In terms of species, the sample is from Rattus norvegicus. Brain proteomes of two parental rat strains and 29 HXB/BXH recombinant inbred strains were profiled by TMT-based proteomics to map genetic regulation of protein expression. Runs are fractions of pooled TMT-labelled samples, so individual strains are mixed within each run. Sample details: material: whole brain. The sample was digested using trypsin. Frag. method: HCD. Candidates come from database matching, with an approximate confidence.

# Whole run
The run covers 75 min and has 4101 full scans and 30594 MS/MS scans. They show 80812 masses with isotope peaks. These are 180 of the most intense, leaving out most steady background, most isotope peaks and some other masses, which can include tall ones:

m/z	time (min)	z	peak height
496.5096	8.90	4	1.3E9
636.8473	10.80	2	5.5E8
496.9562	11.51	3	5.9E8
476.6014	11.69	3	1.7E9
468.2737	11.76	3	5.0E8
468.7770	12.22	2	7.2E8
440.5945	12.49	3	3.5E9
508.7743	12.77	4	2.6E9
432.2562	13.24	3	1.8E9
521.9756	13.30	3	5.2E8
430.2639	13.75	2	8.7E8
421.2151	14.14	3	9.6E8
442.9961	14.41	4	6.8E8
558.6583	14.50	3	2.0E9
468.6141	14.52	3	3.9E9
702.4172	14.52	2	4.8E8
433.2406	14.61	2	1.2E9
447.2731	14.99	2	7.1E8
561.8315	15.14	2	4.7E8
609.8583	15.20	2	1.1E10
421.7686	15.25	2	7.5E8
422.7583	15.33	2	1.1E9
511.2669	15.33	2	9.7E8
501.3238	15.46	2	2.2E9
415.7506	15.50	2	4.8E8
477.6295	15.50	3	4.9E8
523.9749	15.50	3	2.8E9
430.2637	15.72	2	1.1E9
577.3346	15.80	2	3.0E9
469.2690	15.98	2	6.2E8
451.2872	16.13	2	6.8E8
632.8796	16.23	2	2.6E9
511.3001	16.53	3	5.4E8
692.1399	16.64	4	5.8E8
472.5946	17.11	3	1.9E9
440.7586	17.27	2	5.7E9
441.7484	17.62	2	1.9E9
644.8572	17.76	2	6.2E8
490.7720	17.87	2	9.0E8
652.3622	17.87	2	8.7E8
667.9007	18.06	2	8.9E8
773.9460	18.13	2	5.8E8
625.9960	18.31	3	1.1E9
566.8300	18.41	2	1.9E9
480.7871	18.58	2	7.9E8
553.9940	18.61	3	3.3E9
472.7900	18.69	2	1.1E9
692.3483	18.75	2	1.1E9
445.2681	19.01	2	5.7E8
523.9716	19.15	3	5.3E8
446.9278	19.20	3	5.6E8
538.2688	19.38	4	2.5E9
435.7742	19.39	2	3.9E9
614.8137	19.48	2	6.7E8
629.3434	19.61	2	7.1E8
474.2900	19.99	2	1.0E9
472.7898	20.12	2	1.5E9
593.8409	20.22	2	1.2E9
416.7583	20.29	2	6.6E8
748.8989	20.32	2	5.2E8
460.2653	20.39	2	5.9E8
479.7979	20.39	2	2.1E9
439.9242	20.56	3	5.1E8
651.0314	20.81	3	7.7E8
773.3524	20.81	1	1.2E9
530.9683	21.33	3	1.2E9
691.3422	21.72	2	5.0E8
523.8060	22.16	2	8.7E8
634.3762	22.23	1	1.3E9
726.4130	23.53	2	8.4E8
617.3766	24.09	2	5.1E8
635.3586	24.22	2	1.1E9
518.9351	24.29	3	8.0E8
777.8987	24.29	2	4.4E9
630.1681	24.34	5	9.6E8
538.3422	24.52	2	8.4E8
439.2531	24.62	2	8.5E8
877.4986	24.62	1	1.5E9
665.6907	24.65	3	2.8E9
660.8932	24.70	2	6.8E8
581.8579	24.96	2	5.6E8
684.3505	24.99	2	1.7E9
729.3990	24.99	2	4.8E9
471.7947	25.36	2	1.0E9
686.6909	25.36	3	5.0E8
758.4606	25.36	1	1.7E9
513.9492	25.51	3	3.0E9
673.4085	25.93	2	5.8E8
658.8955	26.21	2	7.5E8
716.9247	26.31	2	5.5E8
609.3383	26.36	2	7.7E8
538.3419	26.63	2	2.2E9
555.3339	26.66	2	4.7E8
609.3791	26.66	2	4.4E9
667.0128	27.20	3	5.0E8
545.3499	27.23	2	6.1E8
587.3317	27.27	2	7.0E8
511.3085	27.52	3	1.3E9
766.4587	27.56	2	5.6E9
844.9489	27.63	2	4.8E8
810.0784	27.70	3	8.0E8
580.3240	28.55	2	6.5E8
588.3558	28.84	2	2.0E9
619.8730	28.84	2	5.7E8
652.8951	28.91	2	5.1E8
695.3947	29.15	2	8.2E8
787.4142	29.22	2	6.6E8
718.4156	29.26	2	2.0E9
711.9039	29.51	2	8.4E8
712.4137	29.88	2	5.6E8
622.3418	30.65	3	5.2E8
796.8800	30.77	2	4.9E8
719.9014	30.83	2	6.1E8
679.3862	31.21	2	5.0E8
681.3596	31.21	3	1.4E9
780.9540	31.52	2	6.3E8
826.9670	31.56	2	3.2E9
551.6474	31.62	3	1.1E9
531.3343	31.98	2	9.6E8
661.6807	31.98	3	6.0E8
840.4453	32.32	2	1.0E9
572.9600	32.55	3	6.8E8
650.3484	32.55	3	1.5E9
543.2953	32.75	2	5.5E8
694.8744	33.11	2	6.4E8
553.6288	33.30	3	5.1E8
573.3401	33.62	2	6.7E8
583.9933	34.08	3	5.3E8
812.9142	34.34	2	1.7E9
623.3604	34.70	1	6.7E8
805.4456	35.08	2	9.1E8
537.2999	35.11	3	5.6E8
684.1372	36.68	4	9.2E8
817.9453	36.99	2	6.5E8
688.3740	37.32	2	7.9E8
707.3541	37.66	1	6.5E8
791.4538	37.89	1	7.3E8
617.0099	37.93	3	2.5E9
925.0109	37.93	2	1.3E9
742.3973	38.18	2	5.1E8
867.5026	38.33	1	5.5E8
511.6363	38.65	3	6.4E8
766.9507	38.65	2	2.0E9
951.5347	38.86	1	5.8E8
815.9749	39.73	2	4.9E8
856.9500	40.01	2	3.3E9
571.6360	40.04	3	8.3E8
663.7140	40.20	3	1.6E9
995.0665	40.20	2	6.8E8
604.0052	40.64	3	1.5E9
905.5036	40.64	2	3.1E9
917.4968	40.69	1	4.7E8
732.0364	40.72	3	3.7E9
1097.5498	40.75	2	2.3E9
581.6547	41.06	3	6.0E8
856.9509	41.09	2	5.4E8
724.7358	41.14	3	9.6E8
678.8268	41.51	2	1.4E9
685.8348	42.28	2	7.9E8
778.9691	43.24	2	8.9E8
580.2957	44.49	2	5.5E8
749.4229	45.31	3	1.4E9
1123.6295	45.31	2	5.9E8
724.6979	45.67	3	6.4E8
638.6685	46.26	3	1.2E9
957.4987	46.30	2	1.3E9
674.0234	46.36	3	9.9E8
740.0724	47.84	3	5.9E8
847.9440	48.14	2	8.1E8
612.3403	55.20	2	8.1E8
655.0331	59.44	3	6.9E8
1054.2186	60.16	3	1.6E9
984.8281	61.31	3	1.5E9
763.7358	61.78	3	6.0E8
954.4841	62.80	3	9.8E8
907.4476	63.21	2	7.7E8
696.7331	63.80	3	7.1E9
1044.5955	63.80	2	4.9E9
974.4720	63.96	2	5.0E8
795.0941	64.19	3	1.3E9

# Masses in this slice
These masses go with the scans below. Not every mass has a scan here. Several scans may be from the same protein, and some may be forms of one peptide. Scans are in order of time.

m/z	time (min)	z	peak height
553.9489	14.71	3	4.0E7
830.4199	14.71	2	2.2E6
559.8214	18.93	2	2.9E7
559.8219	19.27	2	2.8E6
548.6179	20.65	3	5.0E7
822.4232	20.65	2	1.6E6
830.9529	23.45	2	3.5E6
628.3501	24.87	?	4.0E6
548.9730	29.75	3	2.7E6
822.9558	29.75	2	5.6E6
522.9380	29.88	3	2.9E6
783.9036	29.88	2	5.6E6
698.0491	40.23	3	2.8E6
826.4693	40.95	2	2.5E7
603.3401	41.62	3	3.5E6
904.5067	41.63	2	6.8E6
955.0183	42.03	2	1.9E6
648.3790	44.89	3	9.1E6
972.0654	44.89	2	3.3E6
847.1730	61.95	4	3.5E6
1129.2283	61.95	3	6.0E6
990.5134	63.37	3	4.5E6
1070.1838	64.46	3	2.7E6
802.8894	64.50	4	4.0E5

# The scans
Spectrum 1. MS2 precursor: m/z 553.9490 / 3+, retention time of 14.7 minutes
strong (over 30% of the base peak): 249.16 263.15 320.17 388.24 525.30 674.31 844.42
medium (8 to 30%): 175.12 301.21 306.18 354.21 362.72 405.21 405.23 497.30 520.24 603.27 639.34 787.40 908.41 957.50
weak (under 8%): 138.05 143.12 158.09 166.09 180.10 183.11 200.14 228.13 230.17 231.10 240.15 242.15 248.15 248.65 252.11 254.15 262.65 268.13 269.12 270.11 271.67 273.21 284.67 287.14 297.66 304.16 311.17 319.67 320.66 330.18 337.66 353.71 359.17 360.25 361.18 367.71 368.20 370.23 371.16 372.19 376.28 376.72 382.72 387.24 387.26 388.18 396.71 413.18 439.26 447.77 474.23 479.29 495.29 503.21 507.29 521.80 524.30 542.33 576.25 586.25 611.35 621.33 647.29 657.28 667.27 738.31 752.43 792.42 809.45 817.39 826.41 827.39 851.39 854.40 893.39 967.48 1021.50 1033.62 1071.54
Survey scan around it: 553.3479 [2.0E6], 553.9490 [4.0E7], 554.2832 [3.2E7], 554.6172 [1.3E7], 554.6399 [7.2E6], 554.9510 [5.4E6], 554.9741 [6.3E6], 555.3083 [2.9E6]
ID: (tmt)-ASHNIGIAM(ox)DTER, high, 99%
Peak annotations: y1-NH3 at 158.09, y1 at 175.12, internal NI-CO at 200.14, internal NI at 228.13, tag ion at 230.17, internal TE at 231.10, internal GIA at 242.15, y4-NH3^2 at 252.11, b3-H2O^2 at 254.15, b3^2 at 263.15, a1 at 273.21, y2-NH3 at 287.14, b1 at 301.21, y2 at 304.16, b4-H2O^2 at 311.17, b4^2 at 320.17, a2 at 360.25, b5-H2O^2 at 367.71, b5-NH3^2 at 368.20, b2-H2O at 370.23, b5^2 at 376.72, y3-NH3 at 388.18, b2 at 388.24, b6-NH3^2 at 396.71, y3 at 405.21, b6^2 at 405.23, a3 at 497.30, y4-NH3 at 503.21, b3-H2O at 507.29, y4 at 520.24, b3 at 525.30, y5-CH4SO at 603.27, a4 at 611.35, b4-H2O at 621.33, b4 at 639.34, y5 at 667.27, y6-CH4SO at 674.31, y6 at 738.31, b5 at 752.43, y7-CH4SO at 787.40, b6-NH3 at 792.42, b6 at 809.45, y8-CH4SO at 844.42, y7 at 851.39, y8 at 908.41, y9-CH4SO at 957.50, y9 at 1021.50, y10-CH4SO at 1071.54

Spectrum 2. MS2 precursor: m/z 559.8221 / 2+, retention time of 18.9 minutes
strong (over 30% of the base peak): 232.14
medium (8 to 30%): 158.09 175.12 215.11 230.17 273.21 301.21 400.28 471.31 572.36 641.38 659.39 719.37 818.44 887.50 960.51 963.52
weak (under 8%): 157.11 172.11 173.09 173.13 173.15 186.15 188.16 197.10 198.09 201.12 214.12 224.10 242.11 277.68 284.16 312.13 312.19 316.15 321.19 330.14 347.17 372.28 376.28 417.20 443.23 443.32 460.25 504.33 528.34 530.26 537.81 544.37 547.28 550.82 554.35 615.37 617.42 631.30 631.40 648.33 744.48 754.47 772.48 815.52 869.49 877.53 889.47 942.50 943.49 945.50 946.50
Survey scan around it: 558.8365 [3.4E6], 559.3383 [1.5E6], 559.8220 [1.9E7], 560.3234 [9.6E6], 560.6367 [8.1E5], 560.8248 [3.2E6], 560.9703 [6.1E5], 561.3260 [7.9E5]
ID: (tmt)-AVATSLDGR, high, 99%
Peak annotations: y1-H2O at 157.11, y1-NH3 at 158.09, internal AT at 173.09, internal SL-CO at 173.13, y1 at 175.12, internal SL at 201.12, y2-NH3 at 215.11, tag ion at 230.17, y2 at 232.14, a1 at 273.21, b1 at 301.21, internal SLD at 316.15, y3-NH3 at 330.14, y3 at 347.17, a2 at 372.28, b2 at 400.28, internal TSLD at 417.20, y4-NH3 at 443.23, a3 at 443.32, y4 at 460.25, b3 at 471.31, y5-NH3 at 530.26, a4 at 544.37, y5 at 547.28, precursor-H2O^2 at 550.82, b4-H2O at 554.35, b4 at 572.36, y6-NH3 at 631.30, a5 at 631.40, b5-H2O at 641.38, y6 at 648.33, b5 at 659.39, y7 at 719.37, a6 at 744.48, b6-H2O at 754.47, b6 at 772.48, y8 at 818.44, b7-H2O at 869.49, b7 at 887.50

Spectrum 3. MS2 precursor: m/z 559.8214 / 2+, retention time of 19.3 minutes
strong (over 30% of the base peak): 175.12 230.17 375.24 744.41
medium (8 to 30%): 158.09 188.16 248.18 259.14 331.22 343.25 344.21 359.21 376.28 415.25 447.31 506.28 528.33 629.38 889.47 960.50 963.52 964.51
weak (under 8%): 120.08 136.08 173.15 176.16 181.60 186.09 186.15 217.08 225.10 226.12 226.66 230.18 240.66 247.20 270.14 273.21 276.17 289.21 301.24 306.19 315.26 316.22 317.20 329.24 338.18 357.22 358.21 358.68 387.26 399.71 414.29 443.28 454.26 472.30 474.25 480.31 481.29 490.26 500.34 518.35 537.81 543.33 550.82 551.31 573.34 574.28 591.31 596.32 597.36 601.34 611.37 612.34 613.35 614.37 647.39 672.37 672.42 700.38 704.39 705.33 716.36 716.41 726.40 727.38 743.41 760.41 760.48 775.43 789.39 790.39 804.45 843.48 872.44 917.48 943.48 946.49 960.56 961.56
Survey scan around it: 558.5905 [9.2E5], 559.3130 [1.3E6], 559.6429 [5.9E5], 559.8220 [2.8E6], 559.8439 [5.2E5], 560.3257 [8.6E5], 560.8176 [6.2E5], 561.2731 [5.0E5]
ID: (tmt)-NAITDVTR, high, 99%
Peak annotations: y1-NH3 at 158.09, y1 at 175.12, tag ion at 230.17, y2-NH3 at 259.14, y2 at 276.17, a1 at 316.22, b1 at 344.21, y3-H2O at 357.22, y3-NH3 at 358.21, y3 at 375.24, a2 at 387.26, b2 at 415.25, y4 at 490.26, a3 at 500.34, b3 at 528.33, precursor-H2O^2 at 550.82, precursor-NH3^2 at 551.31, y5-NH3 at 574.28, y5 at 591.31, b4-H2O at 611.37, b4 at 629.38, y6 at 704.39, a5 at 716.41, b5-H2O at 726.40, b5-NH3 at 727.38, b5 at 744.41, y7 at 775.43, b6 at 843.48

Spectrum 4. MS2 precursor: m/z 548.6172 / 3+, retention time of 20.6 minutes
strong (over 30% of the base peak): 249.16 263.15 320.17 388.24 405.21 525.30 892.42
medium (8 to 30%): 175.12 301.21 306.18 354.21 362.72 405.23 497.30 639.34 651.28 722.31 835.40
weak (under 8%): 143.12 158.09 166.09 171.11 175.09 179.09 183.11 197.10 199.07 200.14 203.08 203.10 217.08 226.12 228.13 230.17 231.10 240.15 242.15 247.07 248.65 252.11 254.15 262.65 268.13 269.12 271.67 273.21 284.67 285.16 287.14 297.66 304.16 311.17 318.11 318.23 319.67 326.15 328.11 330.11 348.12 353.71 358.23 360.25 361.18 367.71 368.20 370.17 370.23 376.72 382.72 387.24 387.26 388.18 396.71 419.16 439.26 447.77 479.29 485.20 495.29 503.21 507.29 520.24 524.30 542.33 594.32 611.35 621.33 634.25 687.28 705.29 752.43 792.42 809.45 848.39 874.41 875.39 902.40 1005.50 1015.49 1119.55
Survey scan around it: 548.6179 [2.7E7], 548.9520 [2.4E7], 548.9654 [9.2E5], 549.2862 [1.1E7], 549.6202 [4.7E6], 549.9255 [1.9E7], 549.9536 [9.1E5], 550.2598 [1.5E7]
Against scan 1, the neutral mass is about 16.00 Da lighter. Recurring here: scan 1's b5, b5^2, b6, b6^2, y1, y2, y3 and y4. Moved by the same mass: that scan's y5 to 651.28, y6 to 722.31, y7 to 835.40, y8 to 892.42, y9 to 1005.50.
ID: (tmt)-ASHNIGIAMDTER, high, 99%
Peak annotations: internal IG-CO at 143.12, y1-NH3 at 158.09, internal IG at 171.11, internal AM-CO at 175.09, y1 at 175.12, internal DT-H2O at 199.07, internal NI-CO at 200.14, internal AM at 203.08, internal TE-CO at 203.10, internal DT at 217.08, internal NI at 228.13, tag ion at 230.17, internal TE at 231.10, internal GIA at 242.15, internal MD at 247.07, y4-NH3^2 at 252.11, b3-H2O^2 at 254.15, b3^2 at 263.15, a1 at 273.21, internal NIG at 285.16, y2-NH3 at 287.14, b1 at 301.21, y2 at 304.16, b4-H2O^2 at 311.17, internal AMD at 318.11, b4^2 at 320.17, y5^2 at 326.15, internal MDT-H2O at 330.11, internal MDT at 348.12, a2 at 360.25, b5-H2O^2 at 367.71, b5-NH3^2 at 368.20, b2-H2O at 370.23, b5^2 at 376.72, y3-NH3 at 388.18, b2 at 388.24, b6-NH3^2 at 396.71, y3 at 405.21, b6^2 at 405.23, internal AMDT at 419.16, a3 at 497.30, y4-NH3 at 503.21, b3-H2O at 507.29, y4 at 520.24, b3 at 525.30, a4 at 611.35, b4-H2O at 621.33, y5-NH3 at 634.25, b4 at 639.34, y5 at 651.28, y6-NH3 at 705.29, y6 at 722.31, b5 at 752.43, b6-NH3 at 792.42, b6 at 809.45, y7 at 835.40, y8-H2O at 874.41, y8-NH3 at 875.39, y8 at 892.42, y9 at 1005.50, y10 at 1119.55

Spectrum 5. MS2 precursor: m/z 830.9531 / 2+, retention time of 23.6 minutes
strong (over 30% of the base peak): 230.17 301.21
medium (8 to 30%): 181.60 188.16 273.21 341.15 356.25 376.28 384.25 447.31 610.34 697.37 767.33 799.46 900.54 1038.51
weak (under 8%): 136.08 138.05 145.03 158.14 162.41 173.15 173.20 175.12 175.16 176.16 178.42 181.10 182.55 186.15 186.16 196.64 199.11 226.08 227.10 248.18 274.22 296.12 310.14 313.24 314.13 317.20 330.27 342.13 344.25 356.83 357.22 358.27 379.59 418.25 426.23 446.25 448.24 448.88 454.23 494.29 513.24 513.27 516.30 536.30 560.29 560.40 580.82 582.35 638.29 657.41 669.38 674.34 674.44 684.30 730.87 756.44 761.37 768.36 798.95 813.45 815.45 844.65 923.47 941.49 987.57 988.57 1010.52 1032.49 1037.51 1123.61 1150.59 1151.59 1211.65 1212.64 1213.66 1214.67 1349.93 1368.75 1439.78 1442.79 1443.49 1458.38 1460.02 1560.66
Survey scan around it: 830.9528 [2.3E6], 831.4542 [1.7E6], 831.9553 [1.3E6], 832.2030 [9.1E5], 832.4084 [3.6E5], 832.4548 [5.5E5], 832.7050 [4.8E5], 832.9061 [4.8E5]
ID: (tmt)-AM(ox)PESPENIAK(tmt), high, 99%
Peak annotations: tag ion at 230.17, a1 at 273.21, internal PES-H2O at 296.12, b1 at 301.21, internal PES at 314.13, internal PEN at 341.15, y1-H2O at 358.27, y1 at 376.28, b2-CH4SO at 384.25, y2 at 447.31, b2 at 448.24, internal PENI at 454.23, y7^2 at 494.29, y3 at 560.40, b4-CH4SO at 610.34, y4-NH3 at 657.41, b4 at 674.34, y4 at 674.44, b5-CH4SO at 697.37, b5 at 761.37, precursor-CH4SO^2 at 798.95, y6 at 900.54, b7-CH4SO at 923.47, y7 at 987.57, b8-CH4SO at 1037.51, b9-CH4SO at 1150.59, b9-CH4SO 13C at 1151.59, y9 at 1213.66

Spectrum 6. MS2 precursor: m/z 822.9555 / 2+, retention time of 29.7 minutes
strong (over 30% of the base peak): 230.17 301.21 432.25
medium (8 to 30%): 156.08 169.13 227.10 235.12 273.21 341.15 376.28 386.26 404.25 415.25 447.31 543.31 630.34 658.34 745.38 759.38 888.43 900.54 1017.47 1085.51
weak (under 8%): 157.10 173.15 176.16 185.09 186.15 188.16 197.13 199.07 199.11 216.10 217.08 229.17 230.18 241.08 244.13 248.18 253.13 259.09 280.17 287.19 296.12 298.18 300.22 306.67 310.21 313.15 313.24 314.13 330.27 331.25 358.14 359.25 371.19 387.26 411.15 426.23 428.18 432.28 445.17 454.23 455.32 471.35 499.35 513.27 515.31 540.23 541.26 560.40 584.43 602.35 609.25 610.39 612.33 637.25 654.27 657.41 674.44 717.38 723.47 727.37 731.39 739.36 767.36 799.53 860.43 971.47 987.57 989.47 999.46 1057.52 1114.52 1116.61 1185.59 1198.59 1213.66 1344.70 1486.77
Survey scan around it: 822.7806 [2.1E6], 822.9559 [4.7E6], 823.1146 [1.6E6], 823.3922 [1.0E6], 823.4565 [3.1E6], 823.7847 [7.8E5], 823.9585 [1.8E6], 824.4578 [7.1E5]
Against scan 5, the neutral mass is about 16.00 Da lighter. Shared peaks include that scan's b1, y1, y2, y3, y4, y6, y7 and y9. Moved by the same mass: scan 5's b2 to 432.25, b4 to 658.34, b5 to 745.38.
ID: (tmt)-AMPESPENIAK(tmt), high, 99%
Peak annotations: tag ion at 230.17, a1 at 273.21, internal PES-H2O at 296.12, b1 at 301.21, internal PES at 314.13, internal PEN at 341.15, internal MPE at 358.14, y1-NH3 at 359.25, y1 at 376.28, a2 at 404.25, internal SPEN at 428.18, b2 at 432.25, internal MPES at 445.17, y2 at 447.31, internal PENI at 454.23, internal PESPE at 540.23, y3 at 560.40, a4 at 630.34, internal PESPEN at 654.27, y4-NH3 at 657.41, b4 at 658.34, y4 at 674.44, a5 at 717.38, b5-H2O at 727.37, b5 at 745.38, y6 at 900.54, b7 at 971.47, y7 at 987.57, a8 at 1057.52, b8 at 1085.51, y8 at 1116.61, b9 at 1198.59, y9 at 1213.66, y10 at 1344.70

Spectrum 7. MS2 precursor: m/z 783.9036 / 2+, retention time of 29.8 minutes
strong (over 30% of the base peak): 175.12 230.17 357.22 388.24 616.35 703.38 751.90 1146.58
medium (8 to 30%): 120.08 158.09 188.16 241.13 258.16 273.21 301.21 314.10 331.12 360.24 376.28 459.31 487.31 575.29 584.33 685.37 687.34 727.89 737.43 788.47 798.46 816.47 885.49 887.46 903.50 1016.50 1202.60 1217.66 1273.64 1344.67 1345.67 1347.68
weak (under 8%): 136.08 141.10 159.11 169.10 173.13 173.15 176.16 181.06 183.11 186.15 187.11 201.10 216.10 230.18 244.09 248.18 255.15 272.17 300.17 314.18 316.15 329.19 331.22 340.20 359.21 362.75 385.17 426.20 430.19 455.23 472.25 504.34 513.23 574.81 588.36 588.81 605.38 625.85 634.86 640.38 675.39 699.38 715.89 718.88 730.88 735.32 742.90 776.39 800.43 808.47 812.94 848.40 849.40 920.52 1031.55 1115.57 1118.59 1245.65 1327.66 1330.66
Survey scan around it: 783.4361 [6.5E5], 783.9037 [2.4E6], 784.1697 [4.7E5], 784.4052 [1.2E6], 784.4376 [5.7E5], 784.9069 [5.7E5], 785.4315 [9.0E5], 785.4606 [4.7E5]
ID: (tmt)-ASVESLSQDVM(ox)R, high, 99%
Peak annotations: y1-NH3 at 158.09, y1 at 175.12, tag ion at 230.17, y2-CH4SO at 258.16, a1 at 273.21, b1 at 301.21, internal SVE at 316.15, internal SQD at 331.12, y3-CH4SO at 357.22, a2 at 360.24, b2 at 388.24, internal SQDV at 430.19, a3 at 459.31, y4-CH4SO at 472.25, b3 at 487.31, a4 at 588.36, b4 at 616.35, a5 at 675.39, b5-H2O at 685.37, y6-CH4SO at 687.34, b5 at 703.38, precursor-CH4SO^2 at 751.90, a6 at 788.47, b6-H2O at 798.46, y7-CH4SO at 800.43, b6 at 816.47, b7-H2O at 885.49, y8-CH4SO at 887.46, b7 at 903.50, y9-CH4SO at 1016.50, b8 at 1031.55, y10-CH4SO at 1115.57, a9 at 1118.59, b9 at 1146.58, y11-CH4SO at 1202.60, a10 at 1217.66, b10 at 1245.65
Another precursor seems to contribute: (tmt)-ETDC(cam)LLTQK(tmt)/2 at m/z 783.43, with y1 at 376.28, y2 at 504.34, b3 at 575.29, y3 at 605.38, b4 at 735.32, b5 at 848.40

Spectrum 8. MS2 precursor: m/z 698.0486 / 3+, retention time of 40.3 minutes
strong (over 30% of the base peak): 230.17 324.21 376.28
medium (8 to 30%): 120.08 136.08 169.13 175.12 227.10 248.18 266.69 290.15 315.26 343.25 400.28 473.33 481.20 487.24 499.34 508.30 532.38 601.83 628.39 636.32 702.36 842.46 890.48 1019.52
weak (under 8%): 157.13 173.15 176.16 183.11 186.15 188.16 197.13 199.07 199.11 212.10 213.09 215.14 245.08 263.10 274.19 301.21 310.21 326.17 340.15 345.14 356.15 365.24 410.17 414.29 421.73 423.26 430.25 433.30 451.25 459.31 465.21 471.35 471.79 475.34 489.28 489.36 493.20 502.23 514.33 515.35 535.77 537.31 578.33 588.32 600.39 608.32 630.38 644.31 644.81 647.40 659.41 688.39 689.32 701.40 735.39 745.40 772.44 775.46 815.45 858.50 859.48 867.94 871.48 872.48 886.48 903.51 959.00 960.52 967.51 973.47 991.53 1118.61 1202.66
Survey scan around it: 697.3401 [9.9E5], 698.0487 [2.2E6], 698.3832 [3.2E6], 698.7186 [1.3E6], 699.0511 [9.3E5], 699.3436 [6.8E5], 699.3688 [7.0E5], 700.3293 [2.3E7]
ID: (tmt)-LGVEFDEITPDDRK(tmt), high, 99%
Peak annotations: Imm-F at 120.08, tag ion at 230.17, y2^2 at 266.69, a1 at 315.26, y3^2 at 324.21, b1 at 343.25, y1 at 376.28, b2 at 400.28, y5-NH3^2 at 421.73, y5^2 at 430.25, a3 at 471.35, b3 at 499.34, y2-NH3 at 515.35, y2 at 532.38, y7^2 at 537.31, a4 at 600.39, y8^2 at 601.83, b4 at 628.39, y3-NH3 at 630.38, y3 at 647.40, y4-NH3 at 745.40, b5 at 775.46, y5-NH3 at 842.46, y5 at 859.48, b6 at 890.48, y6 at 960.52, a7 at 991.53, b7 at 1019.52, y8 at 1202.66

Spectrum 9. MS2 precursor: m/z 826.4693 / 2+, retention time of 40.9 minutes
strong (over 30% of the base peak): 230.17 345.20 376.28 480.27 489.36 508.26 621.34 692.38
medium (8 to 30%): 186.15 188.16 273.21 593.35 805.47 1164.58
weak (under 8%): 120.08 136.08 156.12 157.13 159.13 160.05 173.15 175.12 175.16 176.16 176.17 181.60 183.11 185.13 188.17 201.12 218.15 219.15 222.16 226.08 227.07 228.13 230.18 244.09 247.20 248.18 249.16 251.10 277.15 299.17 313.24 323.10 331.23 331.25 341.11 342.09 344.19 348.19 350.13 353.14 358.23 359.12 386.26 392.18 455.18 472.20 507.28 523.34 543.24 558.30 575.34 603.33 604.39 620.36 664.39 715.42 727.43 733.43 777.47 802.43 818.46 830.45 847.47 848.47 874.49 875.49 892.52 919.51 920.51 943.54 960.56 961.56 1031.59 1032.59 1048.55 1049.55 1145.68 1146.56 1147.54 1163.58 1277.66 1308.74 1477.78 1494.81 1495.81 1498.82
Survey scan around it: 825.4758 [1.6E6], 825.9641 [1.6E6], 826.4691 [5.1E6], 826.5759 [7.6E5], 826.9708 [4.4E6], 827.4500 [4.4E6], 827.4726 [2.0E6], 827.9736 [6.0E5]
ID: (tmt)-DYIALNEDLK(tmt), low, 50%; (tmt)-DYLALNEDLK(tmt), low, 50%
Peak annotations (best match): Imm-Y at 136.08, internal IA-CO at 157.13, internal IA at 185.13, internal NE-H2O at 226.08, internal LN at 228.13, tag ion at 230.17, internal NE at 244.09, internal YI-CO at 249.16, internal YI at 277.15, internal ALN at 299.17, internal NED-H2O at 341.11, b1 at 345.20, internal YIA at 348.19, internal NED at 359.12, y1 at 376.28, internal LNED at 472.20, a2 at 480.27, y2 at 489.36, b2 at 508.26, a3 at 593.35, b3-H2O at 603.33, y3 at 604.39, b3 at 621.34, a4 at 664.39, b4 at 692.38, y4-H2O at 715.42, y4 at 733.43, a5 at 777.47, b5 at 805.47, y5-NH3 at 830.45, y5 at 847.47, y5 13C at 848.47, b6 at 919.51, y6-NH3 at 943.54, y6 at 960.56, y7 at 1031.59, b7 at 1048.55, b8-NH3 at 1146.56, b8 at 1163.58

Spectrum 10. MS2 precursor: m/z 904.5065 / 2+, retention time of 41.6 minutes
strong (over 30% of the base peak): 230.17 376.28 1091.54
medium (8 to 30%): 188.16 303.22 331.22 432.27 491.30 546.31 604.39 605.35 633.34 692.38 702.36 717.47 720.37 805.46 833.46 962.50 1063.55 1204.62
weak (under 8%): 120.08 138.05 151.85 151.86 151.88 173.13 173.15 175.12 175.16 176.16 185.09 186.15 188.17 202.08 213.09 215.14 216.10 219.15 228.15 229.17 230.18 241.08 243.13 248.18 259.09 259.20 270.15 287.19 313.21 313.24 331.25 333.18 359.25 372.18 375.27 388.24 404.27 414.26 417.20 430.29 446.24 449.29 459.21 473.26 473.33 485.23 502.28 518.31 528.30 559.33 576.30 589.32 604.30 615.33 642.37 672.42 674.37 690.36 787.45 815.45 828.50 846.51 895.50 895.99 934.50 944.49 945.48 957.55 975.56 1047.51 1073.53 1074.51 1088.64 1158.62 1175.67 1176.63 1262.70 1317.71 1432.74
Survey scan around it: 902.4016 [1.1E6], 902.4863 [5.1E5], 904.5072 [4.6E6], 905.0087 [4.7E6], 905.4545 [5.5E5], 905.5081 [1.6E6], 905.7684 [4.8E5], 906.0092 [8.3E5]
ID: (tmt)-TTNSSLEEIIDK(tmt), high, 99%
Peak annotations: internal NS at 202.08, internal LE-CO at 215.14, internal TN at 216.10, tag ion at 230.17, internal EE-H2O at 241.08, internal LE at 243.13, internal EE at 259.09, a1 at 303.22, b1 at 331.22, y1-NH3 at 359.25, internal LEE at 372.18, y1 at 376.28, a2 at 404.27, b2-H2O at 414.26, internal SSLE at 417.20, b2 at 432.27, internal SLEE at 459.21, y2 at 491.30, a3 at 518.31, b3-H2O at 528.30, b3 at 546.31, y3 at 604.39, a4 at 605.35, b4-H2O at 615.33, b4 at 633.34, a5 at 692.38, b5-H2O at 702.36, y4 at 717.47, b5 at 720.37, a6 at 805.46, b6-H2O at 815.45, y5-H2O at 828.50, b6 at 833.46, y5 at 846.51, precursor-H2O^2 at 895.50, precursor-NH3^2 at 895.99, a7 at 934.50, b7-H2O at 944.49, b7-NH3 at 945.48, y6-H2O at 957.55, b7 at 962.50, y6 at 975.56, a8 at 1063.55, b8-H2O at 1073.53, b8-NH3 at 1074.51, y7 at 1088.64, b8 at 1091.54, y8 at 1175.67, a9 at 1176.63, b9 at 1204.62, y9 at 1262.70, b10 at 1317.71, b11 at 1432.74

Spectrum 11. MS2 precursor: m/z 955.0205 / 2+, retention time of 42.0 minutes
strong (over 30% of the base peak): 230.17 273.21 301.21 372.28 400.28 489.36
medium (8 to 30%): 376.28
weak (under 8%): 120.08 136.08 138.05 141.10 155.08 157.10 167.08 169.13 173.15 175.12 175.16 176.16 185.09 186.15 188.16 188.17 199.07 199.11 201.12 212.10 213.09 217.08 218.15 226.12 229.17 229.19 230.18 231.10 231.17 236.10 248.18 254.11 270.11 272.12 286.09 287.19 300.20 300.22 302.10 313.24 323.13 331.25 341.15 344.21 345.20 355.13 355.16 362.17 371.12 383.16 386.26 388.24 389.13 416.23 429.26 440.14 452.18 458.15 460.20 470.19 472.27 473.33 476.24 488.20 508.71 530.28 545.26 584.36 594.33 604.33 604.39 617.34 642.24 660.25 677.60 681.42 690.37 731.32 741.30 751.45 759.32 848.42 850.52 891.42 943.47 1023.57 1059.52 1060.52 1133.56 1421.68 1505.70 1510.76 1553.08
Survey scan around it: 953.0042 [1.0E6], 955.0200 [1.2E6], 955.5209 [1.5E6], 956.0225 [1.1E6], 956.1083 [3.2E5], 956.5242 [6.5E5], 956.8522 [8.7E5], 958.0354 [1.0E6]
ID: (tmt)-AVPSSSEGDVFDLK(tmt), high, 99%
Peak annotations: Imm-F at 120.08, internal PS-CO at 157.10, internal PS-H2O at 167.08, internal PS at 185.09, internal SE-H2O at 199.07, internal SE at 217.08, tag ion at 230.17, internal PSS-H2O at 254.11, internal PSS at 272.12, a1 at 273.21, b1 at 301.21, internal EGD at 302.10, internal DVF at 362.17, a2 at 372.28, y1 at 376.28, internal SEGD at 389.13, b2 at 400.28, internal PSSSE at 488.20, y2 at 489.36, b4 at 584.36, y3 at 604.39, y4 at 751.45, y5 at 850.52, b9 at 1059.52, b9 13C at 1060.52

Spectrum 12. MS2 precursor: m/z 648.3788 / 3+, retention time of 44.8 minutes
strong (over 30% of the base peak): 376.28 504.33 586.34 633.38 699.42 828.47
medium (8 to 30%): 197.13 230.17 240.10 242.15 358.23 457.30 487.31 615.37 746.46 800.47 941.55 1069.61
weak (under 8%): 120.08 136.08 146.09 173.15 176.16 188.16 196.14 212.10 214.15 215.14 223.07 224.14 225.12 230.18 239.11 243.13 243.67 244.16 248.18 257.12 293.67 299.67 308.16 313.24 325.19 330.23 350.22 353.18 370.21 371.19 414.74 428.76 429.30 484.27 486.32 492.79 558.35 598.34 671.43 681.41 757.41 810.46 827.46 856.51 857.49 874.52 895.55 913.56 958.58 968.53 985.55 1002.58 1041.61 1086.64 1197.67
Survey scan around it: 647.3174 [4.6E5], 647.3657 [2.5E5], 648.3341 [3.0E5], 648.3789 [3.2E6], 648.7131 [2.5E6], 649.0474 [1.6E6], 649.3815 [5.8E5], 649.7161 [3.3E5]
ID: (tmt)-QVELELQQIEQK(tmt), high, 99%
Peak annotations: internal LQ-CO at 214.15, internal EL-CO at 215.14, internal EL-H2O at 225.12, tag ion at 230.17, internal LQ at 242.15, internal EL at 243.13, y2-NH3^2 at 244.16, internal QQ at 257.12, a1 at 330.23, internal ELQ-H2O at 353.18, b1 at 358.23, internal LQQ at 370.21, internal ELQ at 371.19, y1 at 376.28, y5-H2O^2 at 428.76, a2 at 429.30, b2 at 457.30, internal LELQ at 484.27, y2-H2O at 486.32, y2-NH3 at 487.31, y6-H2O^2 at 492.79, y2 at 504.33, b3 at 586.34, y3-H2O at 615.37, y3 at 633.38, a4 at 671.43, b4-H2O at 681.41, b4 at 699.42, y4 at 746.46, a5 at 800.47, b5-H2O at 810.46, b5 at 828.47, y5-H2O at 856.51, y5-NH3 at 857.49, y5 at 874.52, a6 at 913.56, b6 at 941.55, y6-NH3 at 985.55, y6 at 1002.58, a7 at 1041.61, b7 at 1069.61, b8 at 1197.67

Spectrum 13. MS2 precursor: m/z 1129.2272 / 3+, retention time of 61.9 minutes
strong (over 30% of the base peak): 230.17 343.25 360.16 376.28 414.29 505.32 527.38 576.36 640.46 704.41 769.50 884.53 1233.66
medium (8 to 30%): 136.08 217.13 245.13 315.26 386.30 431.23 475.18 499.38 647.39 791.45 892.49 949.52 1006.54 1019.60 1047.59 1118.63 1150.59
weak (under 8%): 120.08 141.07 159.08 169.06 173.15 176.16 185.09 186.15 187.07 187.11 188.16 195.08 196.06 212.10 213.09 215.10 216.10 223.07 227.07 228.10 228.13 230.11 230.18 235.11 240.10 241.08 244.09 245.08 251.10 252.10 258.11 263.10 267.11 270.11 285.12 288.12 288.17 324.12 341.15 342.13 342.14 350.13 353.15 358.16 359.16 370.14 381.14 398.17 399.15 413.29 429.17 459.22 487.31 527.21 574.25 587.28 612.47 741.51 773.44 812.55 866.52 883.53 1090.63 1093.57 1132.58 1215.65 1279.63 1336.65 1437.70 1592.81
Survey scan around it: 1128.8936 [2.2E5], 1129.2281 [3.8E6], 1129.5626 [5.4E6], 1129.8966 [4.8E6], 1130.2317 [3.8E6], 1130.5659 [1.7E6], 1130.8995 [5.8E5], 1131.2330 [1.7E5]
ID: (tmt)-LAILEDYADPFDVQETGEGSGGTSGAAEK(tmt), high, 99%
Peak annotations: Imm-F at 120.08, Imm-Y at 136.08, internal TG-H2O at 141.07, internal TG at 159.08, internal DP-CO at 185.09, internal AD at 187.07, internal DV-CO at 187.11, internal DP at 213.09, internal DV at 215.10, internal GGT at 216.10, internal PF-CO at 217.13, internal ED-H2O at 227.07, internal VQ at 228.13, internal QE-CO at 230.11, tag ion at 230.17, internal YA at 235.11, internal QE-H2O at 240.10, internal GEG at 244.09, internal ED at 245.08, internal PF at 245.13, internal QE at 258.11, internal FD at 263.10, internal ETG-H2O at 270.11, internal ETG at 288.12, a1 at 315.26, internal QET-H2O at 341.15, b1 at 343.25, internal DYA at 350.13, internal LED at 358.16, internal QET at 359.16, internal DPF at 360.16, y1 at 376.28, a2 at 386.30, b2 at 414.29, internal PFDV at 459.22, internal DPFD at 475.18, y2-H2O at 487.31, a3 at 499.38, y2 at 505.32, b3 at 527.38, y3 at 576.36, internal PFDVQ at 587.28, a4 at 612.47, b4 at 640.46, y4 at 647.39, y5 at 704.41, a5 at 741.51, b5 at 769.50, y6-H2O at 773.44, y6 at 791.45, b6-H2O at 866.52, b6 at 884.53, y7 at 892.49, y8 at 949.52, y9 at 1006.54, a7 at 1019.60, b7 at 1047.59, a8 at 1090.63, y10 at 1093.57, b8 at 1118.63, y11-H2O at 1132.58, y11 at 1150.59, b9-H2O at 1215.65, b9 at 1233.66, y12 at 1279.63, y13 at 1336.65, y14 at 1437.70, b12 at 1592.81

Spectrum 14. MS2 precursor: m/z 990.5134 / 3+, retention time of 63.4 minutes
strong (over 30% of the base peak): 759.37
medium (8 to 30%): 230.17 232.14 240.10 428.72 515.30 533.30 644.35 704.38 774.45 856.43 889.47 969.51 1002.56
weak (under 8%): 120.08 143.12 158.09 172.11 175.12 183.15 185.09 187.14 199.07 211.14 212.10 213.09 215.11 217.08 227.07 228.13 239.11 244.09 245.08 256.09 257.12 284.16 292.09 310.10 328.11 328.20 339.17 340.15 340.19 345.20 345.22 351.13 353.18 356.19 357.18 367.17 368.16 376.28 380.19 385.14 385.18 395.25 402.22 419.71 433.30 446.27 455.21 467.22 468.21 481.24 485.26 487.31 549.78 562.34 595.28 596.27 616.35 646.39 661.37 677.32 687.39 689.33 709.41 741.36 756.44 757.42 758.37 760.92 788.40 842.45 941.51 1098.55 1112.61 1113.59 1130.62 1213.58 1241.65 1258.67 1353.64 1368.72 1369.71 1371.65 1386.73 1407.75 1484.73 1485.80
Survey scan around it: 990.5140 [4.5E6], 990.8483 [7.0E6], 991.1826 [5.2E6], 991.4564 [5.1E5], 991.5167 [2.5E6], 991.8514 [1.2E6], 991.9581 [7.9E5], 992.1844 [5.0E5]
ID: (tmt)-DGLEDPLEDTGLVQQQLDQLSTIGR, high, 99%
Peak annotations: y1-NH3 at 158.09, y1 at 175.12, internal PL-CO at 183.15, internal DP-CO at 185.09, internal DT-H2O at 199.07, internal PL at 211.14, internal DP at 213.09, y2-NH3 at 215.11, internal DT at 217.08, internal ED-H2O at 227.07, internal VQ at 228.13, tag ion at 230.17, y2 at 232.14, internal DQ at 244.09, internal ED at 245.08, internal QQ at 257.12, y3-NH3 at 328.20, internal PLE at 340.19, b1 at 345.20, y3 at 345.22, internal VQQ at 356.19, internal QLD at 357.18, internal QQQ at 385.18, b2 at 402.22, y4 at 446.27, internal LEDP at 455.21, a3 at 487.31, b3 at 515.30, y5 at 533.30, a4 at 616.35, b4 at 644.35, y6 at 646.39, b5-H2O at 741.36, y7-H2O at 756.44, y7-NH3 at 757.42, b5 at 759.37, y7 at 774.45, b6 at 856.43, y8 at 889.47, a7 at 941.51, b7 at 969.51, y9 at 1002.56, b8 at 1098.55, y10-H2O at 1112.61, y10-NH3 at 1113.59, y10 at 1130.62, b9 at 1213.58, y11-NH3 at 1241.65, y11 at 1258.67, b11-H2O at 1353.64, y12-H2O at 1368.72, y12-NH3 at 1369.71, b11 at 1371.65, y12 at 1386.73, b12 at 1484.73, y13 at 1485.80

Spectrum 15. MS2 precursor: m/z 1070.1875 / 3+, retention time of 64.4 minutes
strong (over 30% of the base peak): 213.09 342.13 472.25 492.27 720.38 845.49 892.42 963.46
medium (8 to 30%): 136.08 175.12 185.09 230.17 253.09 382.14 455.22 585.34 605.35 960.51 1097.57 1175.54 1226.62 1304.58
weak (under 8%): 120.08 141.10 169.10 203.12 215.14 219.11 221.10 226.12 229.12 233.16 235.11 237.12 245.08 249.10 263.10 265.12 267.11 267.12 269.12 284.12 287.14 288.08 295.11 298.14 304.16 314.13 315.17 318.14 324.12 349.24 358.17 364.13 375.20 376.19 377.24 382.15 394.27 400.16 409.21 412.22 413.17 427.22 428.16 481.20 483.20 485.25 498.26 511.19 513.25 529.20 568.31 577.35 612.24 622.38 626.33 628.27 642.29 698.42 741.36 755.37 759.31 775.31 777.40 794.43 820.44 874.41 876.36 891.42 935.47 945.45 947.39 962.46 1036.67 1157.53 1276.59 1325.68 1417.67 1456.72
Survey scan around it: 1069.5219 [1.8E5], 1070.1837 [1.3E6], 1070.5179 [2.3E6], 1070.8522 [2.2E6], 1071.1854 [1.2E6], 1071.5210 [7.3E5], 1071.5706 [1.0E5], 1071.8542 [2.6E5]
ID: (tmt)-FDLDGDAPDEIATYMVEHDFILPAER, high, 99%
Peak annotations: Imm-F at 120.08, Imm-Y at 136.08, internal AP-CO at 141.10, internal AP at 169.10, y1 at 175.12, internal PD-CO at 185.09, internal PD at 213.09, internal DL at 229.12, tag ion at 230.17, internal DF-CO at 235.11, internal TY-CO at 237.12, internal DE at 245.08, internal EH-H2O at 249.10, internal HD at 253.09, internal DF at 263.10, internal TY at 265.12, internal EH at 267.11, internal YM-CO at 267.12, internal DAP at 284.12, y2-NH3 at 287.14, internal DGD at 288.08, internal YM at 295.11, internal PAE at 298.14, y2 at 304.16, internal PDE-H2O at 324.12, internal PDE at 342.13, a1 at 349.24, y3-NH3 at 358.17, internal EHD-H2O at 364.13, y3 at 375.20, internal DFI at 376.19, b1 at 377.24, internal EHD at 382.14, internal HDF at 400.16, internal APDE at 413.17, y4-NH3 at 455.22, y4 at 472.25, internal VEHD at 481.20, b2 at 492.27, internal HDFI at 513.25, internal EHDF at 529.20, y5-NH3 at 568.31, a3 at 577.35, y5 at 585.34, b3 at 605.35, y6 at 698.42, b4 at 720.38, b5 at 777.40, y7 at 845.49, b6-H2O at 874.41, b6 at 892.42, a7 at 935.47, b7-H2O at 945.45, y8 at 960.51, b7 at 963.46, y9 at 1097.57, b9-H2O at 1157.53, b9 at 1175.54, y10 at 1226.62, a10 at 1276.59, b10 at 1304.58, y11 at 1325.68, b11 at 1417.67, y12 at 1456.72

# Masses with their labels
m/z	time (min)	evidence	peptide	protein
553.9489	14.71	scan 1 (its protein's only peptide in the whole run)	(tmt)-ASHNIGIAM(ox)DTER	Dbt (rests on one peptide)
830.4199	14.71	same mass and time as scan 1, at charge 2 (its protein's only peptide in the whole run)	(tmt)-ASHNIGIAM(ox)DTER	Dbt (rests on one peptide)
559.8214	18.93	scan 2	(tmt)-AVATSLDGR	Wnk2
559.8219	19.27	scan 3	(tmt)-NAITDVTR	Xpo7
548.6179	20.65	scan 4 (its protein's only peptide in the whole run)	(tmt)-ASHNIGIAMDTER	Dbt (rests on one peptide)
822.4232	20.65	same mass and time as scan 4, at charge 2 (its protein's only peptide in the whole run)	(tmt)-ASHNIGIAMDTER	Dbt (rests on one peptide)
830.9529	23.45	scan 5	(tmt)-AM(ox)PESPENIAK(tmt)	Vps13c
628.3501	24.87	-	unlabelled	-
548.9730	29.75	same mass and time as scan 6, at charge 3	(tmt)-AMPESPENIAK(tmt)	Vps13c
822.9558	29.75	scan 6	(tmt)-AMPESPENIAK(tmt)	Vps13c
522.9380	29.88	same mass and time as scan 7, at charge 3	(tmt)-ASVESLSQDVM(ox)R	Vps52
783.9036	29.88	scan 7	(tmt)-ASVESLSQDVM(ox)R	Vps52
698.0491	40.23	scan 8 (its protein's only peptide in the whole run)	(tmt)-LGVEFDEITPDDRK(tmt)	Fabp4 (rests on one peptide)
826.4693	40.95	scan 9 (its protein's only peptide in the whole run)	(tmt)-DYIALNEDLK(tmt) (I or L uncertain)	RT1-Aw2 (or a close relative) (rests on one peptide)
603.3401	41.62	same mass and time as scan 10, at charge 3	(tmt)-TTNSSLEEIIDK(tmt)	Vps13c
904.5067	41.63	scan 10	(tmt)-TTNSSLEEIIDK(tmt)	Vps13c
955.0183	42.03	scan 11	(tmt)-AVPSSSEGDVFDLK(tmt)	Vps13c
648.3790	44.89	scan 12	(tmt)-QVELELQQIEQK(tmt)	Vps52
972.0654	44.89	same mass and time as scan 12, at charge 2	(tmt)-QVELELQQIEQK(tmt)	Vps52
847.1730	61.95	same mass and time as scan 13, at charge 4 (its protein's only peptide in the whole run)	(tmt)-LAILEDYADPFDVQETGEGSGGTSGAAEK(tmt)	Shf (rests on one peptide)
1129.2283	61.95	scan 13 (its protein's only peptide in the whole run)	(tmt)-LAILEDYADPFDVQETGEGSGGTSGAAEK(tmt)	Shf (rests on one peptide)
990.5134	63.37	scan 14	(tmt)-DGLEDPLEDTGLVQQQLDQLSTIGR	Xpo7
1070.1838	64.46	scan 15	(tmt)-FDLDGDAPDEIATYMVEHDFILPAER	Wnk2
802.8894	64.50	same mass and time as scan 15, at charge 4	(tmt)-FDLDGDAPDEIATYMVEHDFILPAER	Wnk2

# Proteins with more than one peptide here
- Scans 2 and 15: 2 peptides of non-specific serine/threonine protein kinase (Wnk2, A0A0G2KAS8). These scans cover residues 185-193 and 1170-1195 of its 2153 residues.
- Scans 3 and 14: 2 peptides of Exportin 7 (Xpo7, F1LQM9). These scans cover residues 133-140 and 428-452 of its 1088 residues.
- Scans 5, 6, 10 and 11: 3 peptides of Vacuolar protein sorting 13 homolog C (Vps13c, A0A8I5ZMR7). These scans cover residues 709-720, 1561-1574 and 2039-2049 of its 3718 residues.
- Scans 7 and 12: 2 peptides of Vacuolar protein sorting-associated protein 52 homolog (Vps52, O55166). These scans cover residues 86-97 and 651-662 of its 723 residues.